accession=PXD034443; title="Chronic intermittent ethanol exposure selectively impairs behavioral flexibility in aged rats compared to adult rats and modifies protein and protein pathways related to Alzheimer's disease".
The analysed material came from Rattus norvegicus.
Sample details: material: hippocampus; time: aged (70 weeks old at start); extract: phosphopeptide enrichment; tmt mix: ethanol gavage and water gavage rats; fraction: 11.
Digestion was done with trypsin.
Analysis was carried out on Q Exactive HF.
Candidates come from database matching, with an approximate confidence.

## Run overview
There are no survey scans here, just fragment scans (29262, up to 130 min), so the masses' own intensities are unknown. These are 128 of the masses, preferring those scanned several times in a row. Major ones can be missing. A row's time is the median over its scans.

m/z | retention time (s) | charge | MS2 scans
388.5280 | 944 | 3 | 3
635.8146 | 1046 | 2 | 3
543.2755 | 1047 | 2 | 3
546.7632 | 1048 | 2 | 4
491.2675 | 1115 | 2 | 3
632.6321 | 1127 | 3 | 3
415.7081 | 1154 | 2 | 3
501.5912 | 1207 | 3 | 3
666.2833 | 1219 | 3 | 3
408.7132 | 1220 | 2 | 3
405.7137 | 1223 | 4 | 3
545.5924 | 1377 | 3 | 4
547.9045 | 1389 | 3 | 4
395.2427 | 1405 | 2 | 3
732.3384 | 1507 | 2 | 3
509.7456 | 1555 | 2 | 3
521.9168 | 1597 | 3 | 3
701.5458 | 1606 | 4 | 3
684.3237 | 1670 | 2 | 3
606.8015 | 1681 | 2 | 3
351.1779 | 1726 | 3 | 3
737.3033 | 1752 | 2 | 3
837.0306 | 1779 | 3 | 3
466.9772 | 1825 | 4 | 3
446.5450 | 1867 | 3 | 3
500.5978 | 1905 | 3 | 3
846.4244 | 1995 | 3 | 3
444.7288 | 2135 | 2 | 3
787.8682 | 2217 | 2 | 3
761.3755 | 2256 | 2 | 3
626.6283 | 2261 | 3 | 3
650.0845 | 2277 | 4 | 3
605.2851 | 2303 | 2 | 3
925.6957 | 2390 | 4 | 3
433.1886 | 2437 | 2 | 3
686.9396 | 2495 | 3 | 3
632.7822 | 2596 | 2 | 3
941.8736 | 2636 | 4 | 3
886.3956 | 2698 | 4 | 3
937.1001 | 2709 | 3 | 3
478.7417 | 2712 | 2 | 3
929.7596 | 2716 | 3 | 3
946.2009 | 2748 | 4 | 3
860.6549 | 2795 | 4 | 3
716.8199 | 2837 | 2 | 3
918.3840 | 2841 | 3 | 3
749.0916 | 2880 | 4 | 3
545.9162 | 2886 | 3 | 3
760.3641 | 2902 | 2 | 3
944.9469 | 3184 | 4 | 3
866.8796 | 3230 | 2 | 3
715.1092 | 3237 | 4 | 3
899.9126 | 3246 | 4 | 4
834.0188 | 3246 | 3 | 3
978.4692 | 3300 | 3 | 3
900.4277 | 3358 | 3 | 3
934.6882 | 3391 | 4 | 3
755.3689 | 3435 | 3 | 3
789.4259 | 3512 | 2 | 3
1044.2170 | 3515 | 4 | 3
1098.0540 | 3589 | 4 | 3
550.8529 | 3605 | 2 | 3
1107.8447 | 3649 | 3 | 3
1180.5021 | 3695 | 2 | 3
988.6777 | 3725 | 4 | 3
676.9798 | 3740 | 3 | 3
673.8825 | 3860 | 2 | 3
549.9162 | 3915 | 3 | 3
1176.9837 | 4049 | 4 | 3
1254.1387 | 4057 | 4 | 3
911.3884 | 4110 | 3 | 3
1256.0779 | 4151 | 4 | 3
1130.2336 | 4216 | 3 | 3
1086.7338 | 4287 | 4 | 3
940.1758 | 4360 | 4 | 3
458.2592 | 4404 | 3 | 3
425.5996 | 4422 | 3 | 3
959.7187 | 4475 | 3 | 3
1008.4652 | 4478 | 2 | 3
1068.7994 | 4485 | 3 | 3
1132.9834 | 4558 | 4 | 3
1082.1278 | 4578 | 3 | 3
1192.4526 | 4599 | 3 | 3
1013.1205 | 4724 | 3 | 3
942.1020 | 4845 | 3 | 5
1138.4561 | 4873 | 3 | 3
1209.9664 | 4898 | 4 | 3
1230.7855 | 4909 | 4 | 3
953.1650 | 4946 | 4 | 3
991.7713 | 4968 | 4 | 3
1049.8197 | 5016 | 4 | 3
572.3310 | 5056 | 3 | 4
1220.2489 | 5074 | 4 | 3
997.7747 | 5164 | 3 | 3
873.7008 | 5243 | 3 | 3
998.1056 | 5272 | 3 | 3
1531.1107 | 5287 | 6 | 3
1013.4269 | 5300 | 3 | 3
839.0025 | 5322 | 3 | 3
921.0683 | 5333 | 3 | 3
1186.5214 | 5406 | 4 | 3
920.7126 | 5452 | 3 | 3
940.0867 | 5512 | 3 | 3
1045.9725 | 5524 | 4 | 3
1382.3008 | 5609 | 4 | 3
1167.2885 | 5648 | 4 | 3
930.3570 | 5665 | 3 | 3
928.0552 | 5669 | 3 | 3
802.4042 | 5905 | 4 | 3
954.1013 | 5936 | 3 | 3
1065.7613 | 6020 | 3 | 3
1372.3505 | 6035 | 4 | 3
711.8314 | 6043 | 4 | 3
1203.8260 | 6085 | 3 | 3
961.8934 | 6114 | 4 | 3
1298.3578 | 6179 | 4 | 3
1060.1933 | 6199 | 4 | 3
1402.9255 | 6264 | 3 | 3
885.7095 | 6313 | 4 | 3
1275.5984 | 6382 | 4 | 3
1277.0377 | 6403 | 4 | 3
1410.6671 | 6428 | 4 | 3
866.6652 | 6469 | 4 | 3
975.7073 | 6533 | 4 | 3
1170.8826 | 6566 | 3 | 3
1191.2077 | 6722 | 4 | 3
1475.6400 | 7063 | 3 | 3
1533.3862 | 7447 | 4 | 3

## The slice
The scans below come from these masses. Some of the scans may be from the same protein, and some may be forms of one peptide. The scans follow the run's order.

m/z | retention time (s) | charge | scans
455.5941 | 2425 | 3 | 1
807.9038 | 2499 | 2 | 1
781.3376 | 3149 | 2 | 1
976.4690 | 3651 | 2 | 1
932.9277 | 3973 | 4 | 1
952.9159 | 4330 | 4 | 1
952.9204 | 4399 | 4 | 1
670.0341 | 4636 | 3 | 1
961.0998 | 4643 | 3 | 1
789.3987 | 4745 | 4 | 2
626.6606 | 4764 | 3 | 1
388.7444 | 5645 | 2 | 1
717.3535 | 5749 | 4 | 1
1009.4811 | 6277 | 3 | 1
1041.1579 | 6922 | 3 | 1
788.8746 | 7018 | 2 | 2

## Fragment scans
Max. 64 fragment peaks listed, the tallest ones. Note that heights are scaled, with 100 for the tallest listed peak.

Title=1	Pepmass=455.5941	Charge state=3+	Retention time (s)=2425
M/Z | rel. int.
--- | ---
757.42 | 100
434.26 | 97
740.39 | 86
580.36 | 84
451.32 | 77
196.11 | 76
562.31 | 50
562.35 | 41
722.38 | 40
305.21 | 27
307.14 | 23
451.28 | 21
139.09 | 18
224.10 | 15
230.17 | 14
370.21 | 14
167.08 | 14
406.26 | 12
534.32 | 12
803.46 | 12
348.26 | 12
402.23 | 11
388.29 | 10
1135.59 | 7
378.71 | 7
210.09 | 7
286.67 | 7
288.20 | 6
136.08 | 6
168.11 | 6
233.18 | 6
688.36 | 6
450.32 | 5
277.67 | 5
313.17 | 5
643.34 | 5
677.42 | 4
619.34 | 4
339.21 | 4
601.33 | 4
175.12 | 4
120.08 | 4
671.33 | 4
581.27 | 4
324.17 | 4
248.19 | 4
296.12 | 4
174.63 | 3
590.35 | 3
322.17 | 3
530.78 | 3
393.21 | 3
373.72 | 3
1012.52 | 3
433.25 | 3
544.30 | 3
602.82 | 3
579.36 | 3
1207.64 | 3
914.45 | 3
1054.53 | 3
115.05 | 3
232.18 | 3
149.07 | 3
Peaks accounted for: {"y1 +K[TMTpro]": 451.32, "y2 +E": 580.36, "y3 +P": 677.42, "y3^2": 339.21, "y4^2 +S[Dehydrated]": 373.72, "y5 +G": 803.46, "y5^2": 402.23, "b1 +[TMTpro]-E": 434.26, "b2 +Q": 562.31, "b3 +G": 619.34, "b4 +S[Dehydrated]": 688.36, "b6 +PE": 914.45, "y2-H2O": 562.35, "b2-H2O": 544.30, "b3-H2O": 601.33, "b4-NH3": 671.33, "a1": 406.26, "a2": 534.32, "int S[Dehydrated]P-CO": 139.09, "int S[Dehydrated]P-H2O": 149.07, "int S[Dehydrated]P": 167.08, "int GS[Dehydrated]P": 224.10, "int S[Dehydrated]PE": 296.12, "cleaved tag": 305.21}
Candidates:
  [TMTpro]-EQGS[Dehydrated]PEK[TMTpro] | 0.90
Protein: Potassium voltage-gated channel subfamily B member 1 (Kcnb1, P15387)

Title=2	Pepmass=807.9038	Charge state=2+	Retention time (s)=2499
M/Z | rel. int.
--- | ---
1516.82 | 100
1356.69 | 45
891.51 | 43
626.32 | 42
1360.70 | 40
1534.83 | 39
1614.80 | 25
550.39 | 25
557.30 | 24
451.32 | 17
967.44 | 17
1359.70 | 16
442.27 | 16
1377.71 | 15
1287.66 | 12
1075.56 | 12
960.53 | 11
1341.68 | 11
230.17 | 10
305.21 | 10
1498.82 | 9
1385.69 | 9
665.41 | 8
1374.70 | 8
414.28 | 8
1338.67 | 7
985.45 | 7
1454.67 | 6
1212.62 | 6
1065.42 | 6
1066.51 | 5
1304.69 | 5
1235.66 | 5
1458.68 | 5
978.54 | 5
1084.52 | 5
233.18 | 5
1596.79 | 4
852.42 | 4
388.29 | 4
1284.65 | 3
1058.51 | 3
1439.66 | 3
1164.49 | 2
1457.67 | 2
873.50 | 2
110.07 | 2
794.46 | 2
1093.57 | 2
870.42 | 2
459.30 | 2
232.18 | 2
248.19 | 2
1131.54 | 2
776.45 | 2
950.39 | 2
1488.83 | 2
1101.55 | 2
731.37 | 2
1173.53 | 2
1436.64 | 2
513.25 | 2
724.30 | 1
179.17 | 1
Peaks accounted for: {"y1 +K[TMTpro]": 451.32, "y2 +V": 550.39, "y3 +D": 665.41, "y4 +E": 794.46, "y5 +P": 891.51, "y6 +S[Phospho]": 1058.51, "y7 +D": 1173.53, "b1 +[TMTpro]-H": 442.27, "b2 +D": 557.30, "b3 +S[Phospho]": 724.30, "b5 +PE": 950.39, "b6 +D": 1065.42, "b7 +V": 1164.49, "y4-H2O": 776.45, "y5-H2O": 873.50, "y6-H3PO4": 960.53, "y7-H3PO4": 1075.56, "b3-H3PO4": 626.32, "b5-H3PO4": 852.42, "b6-H3PO4": 967.44, "b7-H3PO4": 1066.51, "a1": 414.28, "parent": 1614.80, "imm(H)": 110.07, "cleaved tag": 305.21}
Candidates:
  [TMTpro]-HDS[Phospho]PEDVK[TMTpro] | 0.99
Protein: Stress-induced-phosphoprotein 1 (Stip1, O35814)

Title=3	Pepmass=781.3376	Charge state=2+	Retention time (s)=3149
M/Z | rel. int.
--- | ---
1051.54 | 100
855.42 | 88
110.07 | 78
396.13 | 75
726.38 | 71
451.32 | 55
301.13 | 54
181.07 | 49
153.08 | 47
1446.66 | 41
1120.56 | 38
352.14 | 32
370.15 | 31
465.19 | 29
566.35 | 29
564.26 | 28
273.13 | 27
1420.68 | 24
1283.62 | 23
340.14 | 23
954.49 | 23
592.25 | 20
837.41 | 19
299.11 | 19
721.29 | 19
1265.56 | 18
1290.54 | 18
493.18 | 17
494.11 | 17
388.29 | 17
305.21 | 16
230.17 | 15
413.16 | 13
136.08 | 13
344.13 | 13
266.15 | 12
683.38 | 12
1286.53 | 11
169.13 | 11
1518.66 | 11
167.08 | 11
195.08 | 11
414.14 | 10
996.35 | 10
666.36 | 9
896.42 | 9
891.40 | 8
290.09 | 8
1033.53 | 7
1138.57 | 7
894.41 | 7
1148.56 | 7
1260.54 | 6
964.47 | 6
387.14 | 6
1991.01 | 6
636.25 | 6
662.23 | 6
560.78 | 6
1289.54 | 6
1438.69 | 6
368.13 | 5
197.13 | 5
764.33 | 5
Peaks accounted for: -
Candidates: not identified

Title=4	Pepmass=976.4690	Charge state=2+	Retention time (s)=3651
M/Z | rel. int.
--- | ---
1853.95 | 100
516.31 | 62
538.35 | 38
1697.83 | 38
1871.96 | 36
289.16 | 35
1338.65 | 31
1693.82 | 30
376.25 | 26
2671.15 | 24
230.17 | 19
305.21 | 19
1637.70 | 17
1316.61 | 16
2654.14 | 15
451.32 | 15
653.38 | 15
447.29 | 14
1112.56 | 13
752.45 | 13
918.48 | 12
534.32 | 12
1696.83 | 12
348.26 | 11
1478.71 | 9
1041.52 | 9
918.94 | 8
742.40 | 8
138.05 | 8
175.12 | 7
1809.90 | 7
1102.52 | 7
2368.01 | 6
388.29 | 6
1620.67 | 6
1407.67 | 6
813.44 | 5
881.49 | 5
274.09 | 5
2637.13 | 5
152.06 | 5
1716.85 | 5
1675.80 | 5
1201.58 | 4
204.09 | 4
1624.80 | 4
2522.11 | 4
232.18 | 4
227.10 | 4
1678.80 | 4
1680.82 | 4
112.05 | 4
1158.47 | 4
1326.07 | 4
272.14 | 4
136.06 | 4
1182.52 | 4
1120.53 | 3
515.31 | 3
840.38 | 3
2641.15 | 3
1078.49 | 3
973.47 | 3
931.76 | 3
Peaks accounted for: {"y1 +K[TMTpro]": 451.32, "y2 +S": 538.35, "y3 +D": 653.38, "y4 +V": 752.45, "y5 +E": 881.49, "y6 +C[Carbamidomethyl]": 1041.52, "y7 +A": 1112.56, "y9 +PE": 1338.65, "b1 +[TMTpro]-A": 376.25, "b2 +A": 447.29, "b5 +S[Phospho]PE": 840.38, "y10-H3PO4": 1407.67, "y11-H3PO4": 1478.71, "b3-H3PO4": 516.31, "b5-H3PO4": 742.40, "b6-H3PO4": 813.44, "b7-H3PO4": 973.47, "b8-H3PO4": 1102.52, "b9-H3PO4": 1201.58, "b10-H3PO4": 1316.61, "a1": 348.26, "cleaved tag": 305.21}
Candidates:
  [TMTpro]-AAS[Phospho]PEAC[Carbamidomethyl]EVDSK[TMTpro] | 0.99
Protein: ATP-dependent DNA helicase Q1 (Recql, Q6AYJ1)

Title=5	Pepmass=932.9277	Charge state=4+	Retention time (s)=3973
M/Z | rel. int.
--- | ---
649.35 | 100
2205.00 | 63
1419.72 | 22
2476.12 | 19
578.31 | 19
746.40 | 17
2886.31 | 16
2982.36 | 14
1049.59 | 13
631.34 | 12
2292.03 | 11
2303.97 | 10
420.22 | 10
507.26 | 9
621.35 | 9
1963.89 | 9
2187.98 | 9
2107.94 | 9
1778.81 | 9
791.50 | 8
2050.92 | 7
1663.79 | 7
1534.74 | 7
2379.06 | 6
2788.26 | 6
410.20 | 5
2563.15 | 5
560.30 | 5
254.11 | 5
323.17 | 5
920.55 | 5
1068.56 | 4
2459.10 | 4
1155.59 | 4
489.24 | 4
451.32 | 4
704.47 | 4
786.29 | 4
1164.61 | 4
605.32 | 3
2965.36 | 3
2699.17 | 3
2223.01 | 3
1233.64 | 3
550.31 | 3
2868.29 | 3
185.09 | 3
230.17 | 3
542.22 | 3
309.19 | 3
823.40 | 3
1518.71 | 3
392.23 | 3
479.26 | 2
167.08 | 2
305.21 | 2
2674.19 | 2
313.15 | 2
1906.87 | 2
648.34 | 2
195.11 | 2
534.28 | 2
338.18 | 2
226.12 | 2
Peaks accounted for: {"y1 +K[TMTpro]": 451.32, "y3 +PR": 704.47, "y4 +S": 791.50, "y5 +E": 920.55, "y6 +E": 1049.59, "y7 +D": 1164.61, "b3 +[TMTpro]-DGT": 578.31, "b4 +A": 649.35, "b5 +P": 746.40, "b8 +PPQ": 1068.56, "b9 +S": 1155.59, "y8-H3PO4": 1233.64, "y9-H3PO4": 1419.72, "y10-H3PO4": 1534.74, "y11-H3PO4": 1663.79, "y12-H3PO4": 1778.81, "y13-H3PO4": 1906.87, "y14-H3PO4": 1963.89, "y15-H3PO4": 2050.92, "y16-H3PO4": 2107.94, "y17-H3PO4": 2205.00, "y18-H3PO4": 2292.03, "y19-H3PO4": 2379.06, "y20-H3PO4": 2476.12, "y21-H3PO4": 2563.15, "y23-H3PO4": 2788.26, "y25-H3PO4": 2982.36, "b3-H2O": 560.30, "b4-H2O": 631.34, "a3": 550.31, "a4": 621.35, "int SP-H2O": 167.08, "int SP": 185.09, "int PP": 195.11, "int PQ": 226.12, "int PQS": 313.15, "int PPQ": 323.17, "int PPQS": 410.20, "int PPPQ": 420.22, "int PPPQS": 507.26, "int PGSGQD": 542.22, "cleaved tag": 305.21}
Candidates:
  [TMTpro]-DGTAPPPQSPSSPGSGQDEDWS[Phospho]DEESPRK[TMTpro] | 0.99
Protein: Protein kinase C and casein kinase substrate in neurons 3 (Pacsin3, A0A8I6AS02)

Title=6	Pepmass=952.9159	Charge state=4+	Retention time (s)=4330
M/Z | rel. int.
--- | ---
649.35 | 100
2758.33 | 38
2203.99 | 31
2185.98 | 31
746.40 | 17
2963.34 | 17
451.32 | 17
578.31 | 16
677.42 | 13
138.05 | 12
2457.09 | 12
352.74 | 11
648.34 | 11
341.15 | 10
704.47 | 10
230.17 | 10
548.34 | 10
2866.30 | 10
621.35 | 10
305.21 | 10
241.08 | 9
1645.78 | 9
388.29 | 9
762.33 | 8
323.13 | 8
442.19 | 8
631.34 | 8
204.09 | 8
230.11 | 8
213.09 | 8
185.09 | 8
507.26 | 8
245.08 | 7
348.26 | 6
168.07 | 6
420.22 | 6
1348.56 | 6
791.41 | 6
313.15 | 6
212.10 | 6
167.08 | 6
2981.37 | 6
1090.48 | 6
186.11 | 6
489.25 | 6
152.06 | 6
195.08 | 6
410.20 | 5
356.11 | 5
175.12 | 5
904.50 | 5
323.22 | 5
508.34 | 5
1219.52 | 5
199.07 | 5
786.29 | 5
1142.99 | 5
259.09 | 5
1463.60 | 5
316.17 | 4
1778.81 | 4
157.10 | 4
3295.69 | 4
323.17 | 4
Peaks accounted for: -
Candidates: unidentified

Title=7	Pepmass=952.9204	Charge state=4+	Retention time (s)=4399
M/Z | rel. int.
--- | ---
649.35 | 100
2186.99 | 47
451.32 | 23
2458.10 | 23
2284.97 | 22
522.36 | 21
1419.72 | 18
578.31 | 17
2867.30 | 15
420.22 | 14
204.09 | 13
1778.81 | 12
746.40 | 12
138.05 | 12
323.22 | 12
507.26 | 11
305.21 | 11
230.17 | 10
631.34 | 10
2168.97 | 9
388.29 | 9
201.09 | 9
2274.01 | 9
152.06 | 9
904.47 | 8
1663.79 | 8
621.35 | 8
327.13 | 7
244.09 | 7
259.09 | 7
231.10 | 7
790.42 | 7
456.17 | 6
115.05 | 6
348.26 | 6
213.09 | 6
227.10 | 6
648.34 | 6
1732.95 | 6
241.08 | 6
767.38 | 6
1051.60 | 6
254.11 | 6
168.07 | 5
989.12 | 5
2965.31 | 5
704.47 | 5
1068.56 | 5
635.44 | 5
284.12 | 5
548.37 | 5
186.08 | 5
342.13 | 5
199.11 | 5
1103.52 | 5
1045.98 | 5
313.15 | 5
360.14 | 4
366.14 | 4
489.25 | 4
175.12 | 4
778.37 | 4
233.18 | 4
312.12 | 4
Peaks accounted for: {"y1 +K[TMTpro]": 451.32, "y3 +PR": 704.47, "b3 +[TMTpro]-DGT": 578.31, "b4 +A": 649.35, "b5 +P": 746.40, "b8 +PPQ": 1068.56, "y9-H3PO4": 1419.72, "y11-H3PO4": 1663.79, "y12-H3PO4": 1778.81, "y17-H2O": 2284.97, "b4-H2O": 631.34, "a4": 621.35, "int PQS": 313.15, "int PPPQ": 420.22, "int PPPQS": 507.26, "cleaved tag": 305.21}
Candidates:
  [TMTpro]-DGTAPPPQSPSS[Phospho]PGSGQDEDWSDEES[Phospho]PRK[TMTpro] | 0.20
  [TMTpro]-DGTAPPPQSPSS[Phospho]PGSGQDEDWS[Phospho]DEESPRK[TMTpro] | 0.15
  [TMTpro]-DGTAPPPQS[Phospho]PSSPGSGQDEDWSDEES[Phospho]PRK[TMTpro] | 0.15
  [TMTpro]-DGTAPPPQS[Phospho]PSSPGSGQDEDWS[Phospho]DEESPRK[TMTpro] | 0.10
The doubt is over which residue is modified.
Protein: Protein kinase C and casein kinase substrate in neurons 3 (Pacsin3, A0A8I6AS02), if the peptide is right

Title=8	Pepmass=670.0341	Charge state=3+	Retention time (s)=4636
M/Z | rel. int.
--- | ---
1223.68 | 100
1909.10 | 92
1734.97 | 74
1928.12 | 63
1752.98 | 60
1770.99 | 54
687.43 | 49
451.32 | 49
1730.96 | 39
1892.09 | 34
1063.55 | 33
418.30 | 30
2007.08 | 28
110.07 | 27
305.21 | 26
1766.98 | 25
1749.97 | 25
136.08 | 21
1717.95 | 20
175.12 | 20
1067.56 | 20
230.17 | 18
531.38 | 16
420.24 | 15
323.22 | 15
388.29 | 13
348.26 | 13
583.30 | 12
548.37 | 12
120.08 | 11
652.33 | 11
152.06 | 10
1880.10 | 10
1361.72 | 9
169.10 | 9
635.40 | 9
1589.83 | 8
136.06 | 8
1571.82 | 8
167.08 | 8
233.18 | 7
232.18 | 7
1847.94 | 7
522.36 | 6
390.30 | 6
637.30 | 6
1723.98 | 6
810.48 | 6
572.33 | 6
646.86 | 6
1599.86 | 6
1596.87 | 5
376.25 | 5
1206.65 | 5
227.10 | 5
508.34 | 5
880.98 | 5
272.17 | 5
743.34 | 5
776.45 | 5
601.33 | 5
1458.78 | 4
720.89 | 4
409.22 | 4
Peaks accounted for: {"y1 +R": 175.12, "y3 +SF": 409.22, "y5 +NN": 637.30, "y8 +PGK[TMTpro]": 1223.68, "b1 +[TMTpro]-L": 418.30, "b2 +L": 531.38, "b9": 1599.86, "y8-NH3": 1206.65, "y9-H3PO4^2": 646.86, "b4-H3PO4": 687.43, "a1": 390.30, "imm(F)": 120.08, "cleaved tag": 305.21}
Candidates:
  [TMTpro]-LLSS[Phospho]PGK[TMTpro]NNSFR | 0.95
Protein: Electroneutral sodium bicarbonate exchanger 1 (Slc4a8, Q6RVG2)

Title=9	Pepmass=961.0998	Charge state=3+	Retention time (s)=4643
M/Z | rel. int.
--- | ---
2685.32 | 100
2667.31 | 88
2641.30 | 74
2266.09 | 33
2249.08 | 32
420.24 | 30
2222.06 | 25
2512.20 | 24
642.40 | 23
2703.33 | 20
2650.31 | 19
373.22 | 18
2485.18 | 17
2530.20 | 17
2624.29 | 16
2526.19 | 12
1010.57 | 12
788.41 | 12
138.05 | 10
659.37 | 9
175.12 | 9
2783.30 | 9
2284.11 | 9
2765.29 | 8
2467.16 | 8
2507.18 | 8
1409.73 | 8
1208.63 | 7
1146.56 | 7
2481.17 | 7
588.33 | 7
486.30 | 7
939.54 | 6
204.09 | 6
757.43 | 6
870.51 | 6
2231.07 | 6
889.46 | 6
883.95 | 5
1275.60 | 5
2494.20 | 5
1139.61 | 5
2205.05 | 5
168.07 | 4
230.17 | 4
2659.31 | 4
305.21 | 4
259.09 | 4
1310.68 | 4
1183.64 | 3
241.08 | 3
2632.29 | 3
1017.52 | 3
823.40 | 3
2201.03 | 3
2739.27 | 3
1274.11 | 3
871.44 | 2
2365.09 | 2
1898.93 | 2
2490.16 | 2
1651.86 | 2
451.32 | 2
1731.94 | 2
Peaks accounted for: {"y1 +R": 175.12, "y3 +PT": 373.22, "y4 +I": 486.30, "y5 +R": 642.40, "y6 +D": 757.43, "y7 +I": 870.51, "b1 +[TMTpro]-D": 420.24, "b3 +PA": 588.33, "b4 +A": 659.37, "b5 +E": 788.41, "b6 +T": 889.46, "b7 +Q": 1017.52, "b8 +E": 1146.56, "b9 +E": 1275.60, "y8-H3PO4": 939.54, "y9-H3PO4": 1010.57, "y10-H3PO4": 1139.61, "b6-H2O": 871.44, "cleaved tag": 305.21}
Candidates:
  [TMTpro]-DPAAETQEETTS[Phospho]EAS[Phospho]IDRIPTR | 0.60
  [TMTpro]-DPAAETQEET[Phospho]TSEAS[Phospho]IDRIPTR | 0.20
  [TMTpro]-DPAAETQEETT[Phospho]SEAS[Phospho]IDRIPTR | 0.15
The doubt is over which residue is modified.
Protein: Solute carrier family 45 member 4 (Slc45a4, A6HRV7)

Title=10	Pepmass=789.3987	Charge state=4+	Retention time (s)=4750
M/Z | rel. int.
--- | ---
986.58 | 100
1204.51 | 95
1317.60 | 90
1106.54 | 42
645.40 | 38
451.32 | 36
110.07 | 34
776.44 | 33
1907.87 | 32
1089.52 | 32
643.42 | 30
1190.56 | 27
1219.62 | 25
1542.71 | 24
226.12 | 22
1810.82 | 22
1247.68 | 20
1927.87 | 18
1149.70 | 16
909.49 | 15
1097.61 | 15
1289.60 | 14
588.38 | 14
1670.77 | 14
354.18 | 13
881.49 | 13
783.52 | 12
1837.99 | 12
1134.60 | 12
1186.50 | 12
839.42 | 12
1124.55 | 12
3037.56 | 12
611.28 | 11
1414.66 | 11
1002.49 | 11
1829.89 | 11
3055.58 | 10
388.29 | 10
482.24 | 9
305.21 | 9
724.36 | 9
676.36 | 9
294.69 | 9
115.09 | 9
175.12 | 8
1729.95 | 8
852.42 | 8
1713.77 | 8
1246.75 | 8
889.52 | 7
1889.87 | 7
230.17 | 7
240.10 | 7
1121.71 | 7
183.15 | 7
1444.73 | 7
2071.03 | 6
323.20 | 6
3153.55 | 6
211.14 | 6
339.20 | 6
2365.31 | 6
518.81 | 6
Peaks accounted for: {"y1 +K[TMTpro]": 451.32, "y2 +H": 588.38, "y2^2": 294.69, "y3 +G": 645.40, "y3^2": 323.20, "y4 +M": 776.44, "y5 +L": 889.52, "y6 +P": 986.58, "y13": 1837.99, "b8": 1204.51, "b9 +I": 1317.60, "b10 +P": 1414.66, "b11 +Q": 1542.71, "b12 +Q": 1670.77, "b14 +QE": 1927.87, "y7-NH3": 1097.61, "b8-H3PO4": 1106.54, "b8-H2O": 1186.50, "b9-H3PO4": 1219.62, "b11-H3PO4": 1444.73, "b14-H3PO4": 1829.89, "b16-H3PO4": 2071.03, "a9": 1289.60, "int IP-CO": 183.15, "int IP": 211.14, "int PQ": 226.12, "int IPQ": 339.20, "int PQQ": 354.18, "int PQQQ": 482.24, "int PQQQE": 611.28, "int PQQQEL": 724.36, "imm(H)": 110.07, "cleaved tag": 305.21}
Candidates:
  [TMTpro]-SRSESS[Phospho]ADIPQQQELQPLMGHK[TMTpro] | 0.45
  [TMTpro]-SRSES[Phospho]SADIPQQQELQPLMGHK[TMTpro] | 0.35
  [TMTpro]-SRS[Phospho]ESSADIPQQQELQPLMGHK[TMTpro] | 0.15
  [TMTpro]-S[Phospho]RSESSADIPQQQELQPLMGHK[TMTpro] | 0.05
The doubt is over which residue is modified.
Protein: Sodium/hydrogen exchanger 5 (Slc9a5, Q9Z0X2)

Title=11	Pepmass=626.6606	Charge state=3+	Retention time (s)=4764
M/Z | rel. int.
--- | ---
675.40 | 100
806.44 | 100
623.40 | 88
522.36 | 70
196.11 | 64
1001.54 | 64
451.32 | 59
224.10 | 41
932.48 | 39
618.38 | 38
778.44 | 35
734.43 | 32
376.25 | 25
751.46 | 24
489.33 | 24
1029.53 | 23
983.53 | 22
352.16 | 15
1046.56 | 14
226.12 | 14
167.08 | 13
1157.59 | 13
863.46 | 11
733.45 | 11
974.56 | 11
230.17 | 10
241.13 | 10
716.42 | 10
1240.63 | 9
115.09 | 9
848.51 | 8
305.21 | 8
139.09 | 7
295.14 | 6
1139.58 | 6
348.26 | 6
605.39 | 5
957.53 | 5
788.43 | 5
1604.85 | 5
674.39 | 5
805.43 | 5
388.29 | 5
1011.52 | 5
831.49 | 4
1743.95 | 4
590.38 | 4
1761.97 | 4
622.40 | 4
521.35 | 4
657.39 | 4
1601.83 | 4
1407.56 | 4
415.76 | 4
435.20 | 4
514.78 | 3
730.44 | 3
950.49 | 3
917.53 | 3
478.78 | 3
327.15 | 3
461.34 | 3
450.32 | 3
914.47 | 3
Peaks accounted for: {"y1 +K[TMTpro]": 451.32, "y2 +A": 522.36, "y3 +T": 623.40, "y4 +Q": 751.46, "y5 +P": 848.51, "b1 +[TMTpro]-A": 376.25, "b2 +L": 489.33, "b3 +E": 618.38, "b4 +G": 675.40, "b5 +M": 806.44, "b6 +G": 863.46, "y3-H2O": 605.39, "y4-H2O": 733.45, "y4-NH3": 734.43, "y5-NH3": 831.49, "y5-H2O^2": 415.76, "y6-H3PO4": 917.53, "y7-H3PO4": 974.56, "b4-H2O": 657.39, "b5-H2O": 788.43, "b7-H3PO4": 932.48, "b8-H3PO4": 1029.53, "b9-H3PO4": 1157.59, "a1": 348.26, "a2": 461.34, "a3": 590.38, "a5": 778.44, "int PQ": 226.12, "cleaved tag": 305.21}
Candidates:
  [TMTpro]-ALEGMGS[Phospho]PQTAK[TMTpro] | 0.99
Protein: Clustered mitochondria protein homolog (Cluh, A0A0U1RRV5)

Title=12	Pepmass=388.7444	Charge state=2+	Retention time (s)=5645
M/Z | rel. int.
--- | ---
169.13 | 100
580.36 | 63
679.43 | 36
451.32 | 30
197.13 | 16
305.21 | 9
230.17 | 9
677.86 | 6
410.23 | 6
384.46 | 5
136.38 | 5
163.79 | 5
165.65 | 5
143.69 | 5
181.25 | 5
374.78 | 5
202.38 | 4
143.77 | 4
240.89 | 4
Peaks accounted for: -
Candidates: no reliable match

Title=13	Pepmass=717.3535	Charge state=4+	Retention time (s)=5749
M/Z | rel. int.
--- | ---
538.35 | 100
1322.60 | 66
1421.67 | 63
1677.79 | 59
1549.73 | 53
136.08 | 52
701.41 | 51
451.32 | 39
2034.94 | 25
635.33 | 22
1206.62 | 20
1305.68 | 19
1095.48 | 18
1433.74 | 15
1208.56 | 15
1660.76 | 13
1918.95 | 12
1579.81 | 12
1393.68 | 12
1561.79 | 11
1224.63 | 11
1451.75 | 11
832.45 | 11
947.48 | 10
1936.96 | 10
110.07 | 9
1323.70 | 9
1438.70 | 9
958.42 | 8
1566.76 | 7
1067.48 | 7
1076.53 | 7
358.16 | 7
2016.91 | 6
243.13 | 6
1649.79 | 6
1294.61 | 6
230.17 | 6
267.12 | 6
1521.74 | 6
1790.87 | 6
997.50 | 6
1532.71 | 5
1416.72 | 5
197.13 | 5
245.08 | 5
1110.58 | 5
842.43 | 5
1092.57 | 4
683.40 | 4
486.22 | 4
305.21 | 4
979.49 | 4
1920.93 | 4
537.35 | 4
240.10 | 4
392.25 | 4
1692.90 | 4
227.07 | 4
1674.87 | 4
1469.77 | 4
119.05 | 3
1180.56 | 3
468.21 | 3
Peaks accounted for: {"y1 +K[TMTpro]": 451.32, "y2 +S": 538.35, "y3 +Y": 701.41, "y4 +M": 832.45, "y5 +D": 947.48, "y6 +E": 1076.53, "b1 +[TMTpro]-S": 392.25, "b6": 958.42, "b7 +H": 1095.48, "b8 +L": 1208.56, "b9 +N": 1322.60, "b10 +V": 1421.67, "b11 +Q": 1549.73, "b12 +Q": 1677.79, "b13 +L": 1790.87, "b15 +ED": 2034.94, "y3-H2O": 683.40, "b4-H3PO4": 635.33, "b7-H3PO4": 997.50, "b8-H3PO4": 1110.58, "b9-H3PO4": 1224.63, "b10-H3PO4": 1323.70, "b11-H3PO4": 1451.75, "b11-NH3": 1532.71, "b12-H3PO4": 1579.81, "b12-NH3": 1660.76, "b13-H3PO4": 1692.90, "b15-H3PO4": 1936.96, "b15-H2O": 2016.91, "a7": 1067.48, "a8": 1180.56, "a9": 1294.61, "a10": 1393.68, "a11": 1521.74, "a12": 1649.79, "int ED-H2O": 227.07, "int LE": 243.13, "int ED": 245.08, "int LED": 358.16, "int QLED": 486.22, "imm(H)": 110.07, "imm(Y)": 136.08, "cleaved tag": 305.21}
Candidates:
  [TMTpro]-SSSS[Phospho]PQHLNVQQLEDMYSK[TMTpro] | 0.60
  [TMTpro]-SSS[Phospho]SPQHLNVQQLEDMYSK[TMTpro] | 0.25
  [TMTpro]-SS[Phospho]SSPQHLNVQQLEDMYSK[TMTpro] | 0.15
The doubt is over which residue is modified.
Protein: Potassium voltage-gated channel subfamily B member 1 (Kcnb1, P15387)

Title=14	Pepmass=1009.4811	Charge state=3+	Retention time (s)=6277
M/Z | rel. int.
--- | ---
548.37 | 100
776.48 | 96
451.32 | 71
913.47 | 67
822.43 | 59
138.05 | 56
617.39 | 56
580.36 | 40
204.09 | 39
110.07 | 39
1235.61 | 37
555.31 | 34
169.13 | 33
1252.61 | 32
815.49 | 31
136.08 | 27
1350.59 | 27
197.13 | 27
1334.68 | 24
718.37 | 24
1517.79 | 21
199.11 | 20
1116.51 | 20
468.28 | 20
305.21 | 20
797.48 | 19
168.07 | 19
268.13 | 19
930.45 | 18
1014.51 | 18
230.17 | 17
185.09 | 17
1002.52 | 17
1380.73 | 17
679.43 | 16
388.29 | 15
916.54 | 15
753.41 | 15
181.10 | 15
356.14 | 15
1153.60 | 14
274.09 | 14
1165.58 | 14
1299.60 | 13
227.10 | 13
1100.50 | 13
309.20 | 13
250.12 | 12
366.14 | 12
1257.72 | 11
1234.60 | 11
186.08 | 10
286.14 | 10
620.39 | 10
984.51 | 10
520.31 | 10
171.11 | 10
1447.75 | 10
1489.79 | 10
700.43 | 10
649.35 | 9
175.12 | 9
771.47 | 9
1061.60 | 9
Peaks accounted for: {"y1 +K[TMTpro]": 451.32, "y2 +P": 548.37, "y5 +PTS[Phospho]": 913.47, "y6 +T": 1014.51, "b1 +[TMTpro]-Y": 468.28, "b2 +S": 555.31, "b4 +PT": 753.41, "y3-H3PO4": 617.39, "y3-H3PO4^2": 309.20, "y5-H3PO4": 815.49, "y6-H3PO4": 916.54, "b5-H3PO4": 822.43, "b7-H2O": 1100.50, "b9-H2O": 1350.59, "int SPT-H2O": 268.13, "int SPT": 286.14, "imm(Y)": 136.08, "cleaved tag": 305.21}
Candidates:
  [TMTpro]-YSPTS[Phospho]PTYSPTSPVYTPTS[Phospho]PK[TMTpro] | 0.90
Protein: DNA-directed RNA polymerase subunit (Polr2a, D4A5A6)
Likely interfering peptide: [TMTpro]-LTTPTYGDLNHLVSATM[Oxidation]SGVTTC[Carbamidomethyl]LR, 3+, precursor 1010.19. Ions: y1 175.12, b3 620.39, b8 1153.60, y12 1299.60, b10 1380.73, b11 1517.79

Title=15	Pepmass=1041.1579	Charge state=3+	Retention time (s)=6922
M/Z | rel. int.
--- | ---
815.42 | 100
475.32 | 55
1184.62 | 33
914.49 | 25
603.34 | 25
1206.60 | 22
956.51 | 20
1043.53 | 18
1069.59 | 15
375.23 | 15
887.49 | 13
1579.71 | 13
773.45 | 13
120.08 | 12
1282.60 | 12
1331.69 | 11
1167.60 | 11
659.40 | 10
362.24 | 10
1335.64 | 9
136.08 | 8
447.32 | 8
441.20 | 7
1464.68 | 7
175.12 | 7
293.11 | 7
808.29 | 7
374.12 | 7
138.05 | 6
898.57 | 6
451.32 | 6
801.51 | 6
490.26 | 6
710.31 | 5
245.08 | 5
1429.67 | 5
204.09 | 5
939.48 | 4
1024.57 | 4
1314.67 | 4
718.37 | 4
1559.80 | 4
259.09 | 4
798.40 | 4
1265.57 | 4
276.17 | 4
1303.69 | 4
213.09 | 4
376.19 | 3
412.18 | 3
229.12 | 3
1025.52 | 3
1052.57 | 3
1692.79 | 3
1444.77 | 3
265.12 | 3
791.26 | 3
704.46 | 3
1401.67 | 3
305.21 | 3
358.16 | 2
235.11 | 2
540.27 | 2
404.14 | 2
Peaks accounted for: {"y1 +R": 175.12, "y2 +T": 276.17, "y3 +V": 375.23, "y4 +D": 490.26, "y5 +L": 603.34, "y6 +D": 718.37, "y7 +P": 815.42, "y8 +V": 914.49, "y9 +E": 1043.53, "y10 +Y": 1206.60, "y11 +E": 1335.64, "y12 +E": 1464.68, "y13 +D": 1579.71, "y14 +L": 1692.79, "b1 +[TMTpro]-G": 362.24, "b2 +L": 475.32, "b4 +PS": 659.40, "b5 +N": 773.45, "b6 +N": 887.49, "b9 +S[Phospho]LD": 1282.60, "b10 +F": 1429.67, "y7-NH3": 798.40, "y9-H2O": 1025.52, "b7-H3PO4": 956.51, "b8-H3PO4": 1069.59, "b9-H3PO4": 1184.62, "b9-NH3": 1265.57, "b10-H3PO4": 1331.69, "b11-H3PO4": 1444.77, "b12-H3PO4": 1559.80, "a2": 447.32, "a10": 1401.67, "int PD": 213.09, "int LD": 229.12, "int DE": 245.08, "int EE": 259.09, "int EY-CO": 265.12, "int EY": 293.11, "int LDE": 358.16, "int DEE": 374.12, "int LDF": 376.19, "int EVPD": 441.20, "int PDLDV": 540.27, "imm(F)": 120.08, "imm(Y)": 136.08, "cleaved tag": 305.21}
Candidates:
  [TMTpro]-GLPSNNS[Phospho]LDFLDEEYEVPDLDVTR | 0.99
Protein: cGMP-dependent 3',5'-cyclic phosphodiesterase (Pde2a, Q01062)

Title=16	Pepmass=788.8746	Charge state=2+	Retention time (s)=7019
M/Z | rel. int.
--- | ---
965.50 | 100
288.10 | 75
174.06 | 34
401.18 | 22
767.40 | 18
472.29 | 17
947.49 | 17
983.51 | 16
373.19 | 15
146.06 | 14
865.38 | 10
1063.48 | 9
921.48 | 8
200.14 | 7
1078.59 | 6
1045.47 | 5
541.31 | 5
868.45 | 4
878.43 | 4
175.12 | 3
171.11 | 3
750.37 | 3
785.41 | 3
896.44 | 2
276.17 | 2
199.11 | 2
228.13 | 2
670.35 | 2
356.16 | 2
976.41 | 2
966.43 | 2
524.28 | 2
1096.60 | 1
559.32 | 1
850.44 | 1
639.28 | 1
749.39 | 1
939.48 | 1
Peaks accounted for: {"y1 +R": 175.12, "y2 +T": 276.17, "y4 +PV": 472.29, "y5 +S[Phospho]": 639.28, "y7 +PE": 865.38, "y8 +T": 966.43, "y9 +P": 1063.48, "b1 +[Acetyl]-M": 174.06, "b2 +N": 288.10, "b3 +L": 401.18, "y5-H3PO4": 541.31, "y6-H3PO4": 670.35, "y7-H3PO4": 767.40, "y8-H3PO4": 868.45, "y9-H3PO4": 965.50, "y9-H2O": 1045.47, "y10-H3PO4": 1078.59, "a1": 146.06, "a3": 373.19, "int PT-CO": 171.11, "int PT": 199.11, "int NL-CO": 200.14, "int NL": 228.13}
Candidates:
  [Acetyl]-MNLLPTPES[Phospho]PVTR | 0.99
Protein: Proteasome 26S subunit, ATPase 3 (Psmc3, A0A8I5ZUG8)

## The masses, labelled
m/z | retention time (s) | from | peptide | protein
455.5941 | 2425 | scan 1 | [TMTpro]-EQGS[Dehydrated]PEK[TMTpro] | Kcnb1
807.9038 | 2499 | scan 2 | [TMTpro]-HDS[Phospho]PEDVK[TMTpro] | Stip1
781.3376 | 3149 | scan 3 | unlabelled | -
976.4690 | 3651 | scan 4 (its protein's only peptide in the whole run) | [TMTpro]-AAS[Phospho]PEAC[Carbamidomethyl]EVDSK[TMTpro] | Recql (rests on one peptide)
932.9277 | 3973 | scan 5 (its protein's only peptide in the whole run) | [TMTpro]-DGTAPPPQSPSSPGSGQDEDWS[Phospho]DEESPRK[TMTpro] | Pacsin3 (rests on one peptide)
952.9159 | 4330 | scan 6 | unlabelled | -
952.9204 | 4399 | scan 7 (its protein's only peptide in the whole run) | [TMTpro]-DGTAPPPQSPSS[Phospho]PGSGQDEDWSDEES[Phospho]PRK[TMTpro] (only a guess) | Pacsin3, if the peptide is right (rests on one peptide)
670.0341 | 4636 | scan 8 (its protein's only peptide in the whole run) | [TMTpro]-LLSS[Phospho]PGK[TMTpro]NNSFR | Slc4a8 (rests on one peptide)
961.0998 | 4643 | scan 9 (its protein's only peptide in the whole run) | [TMTpro]-DPAAETQEETTS[Phospho]EAS[Phospho]IDRIPTR (site uncertain) | Slc45a4 (rests on one peptide)
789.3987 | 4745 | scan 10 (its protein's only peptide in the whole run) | [TMTpro]-SRSESS[Phospho]ADIPQQQELQPLMGHK[TMTpro] (site uncertain) | Slc9a5 (rests on one peptide)
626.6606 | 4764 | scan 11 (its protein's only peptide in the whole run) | [TMTpro]-ALEGMGS[Phospho]PQTAK[TMTpro] | Cluh (rests on one peptide)
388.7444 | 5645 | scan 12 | unlabelled | -
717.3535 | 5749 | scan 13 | [TMTpro]-SSSS[Phospho]PQHLNVQQLEDMYSK[TMTpro] (site uncertain) | Kcnb1
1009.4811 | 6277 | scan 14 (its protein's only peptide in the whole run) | [TMTpro]-YSPTS[Phospho]PTYSPTSPVYTPTS[Phospho]PK[TMTpro] | Polr2a (rests on one peptide)
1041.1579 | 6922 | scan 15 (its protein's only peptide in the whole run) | [TMTpro]-GLPSNNS[Phospho]LDFLDEEYEVPDLDVTR | Pde2a (rests on one peptide)
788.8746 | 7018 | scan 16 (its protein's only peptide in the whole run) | [Acetyl]-MNLLPTPES[Phospho]PVTR | Psmc3 (rests on one peptide)

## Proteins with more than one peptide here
- Scans 1 and 13: 2 peptides of Potassium voltage-gated channel subfamily B member 1 (Kcnb1, P15387). These scans cover residues 508-514 and 517-535 of its 857 residues.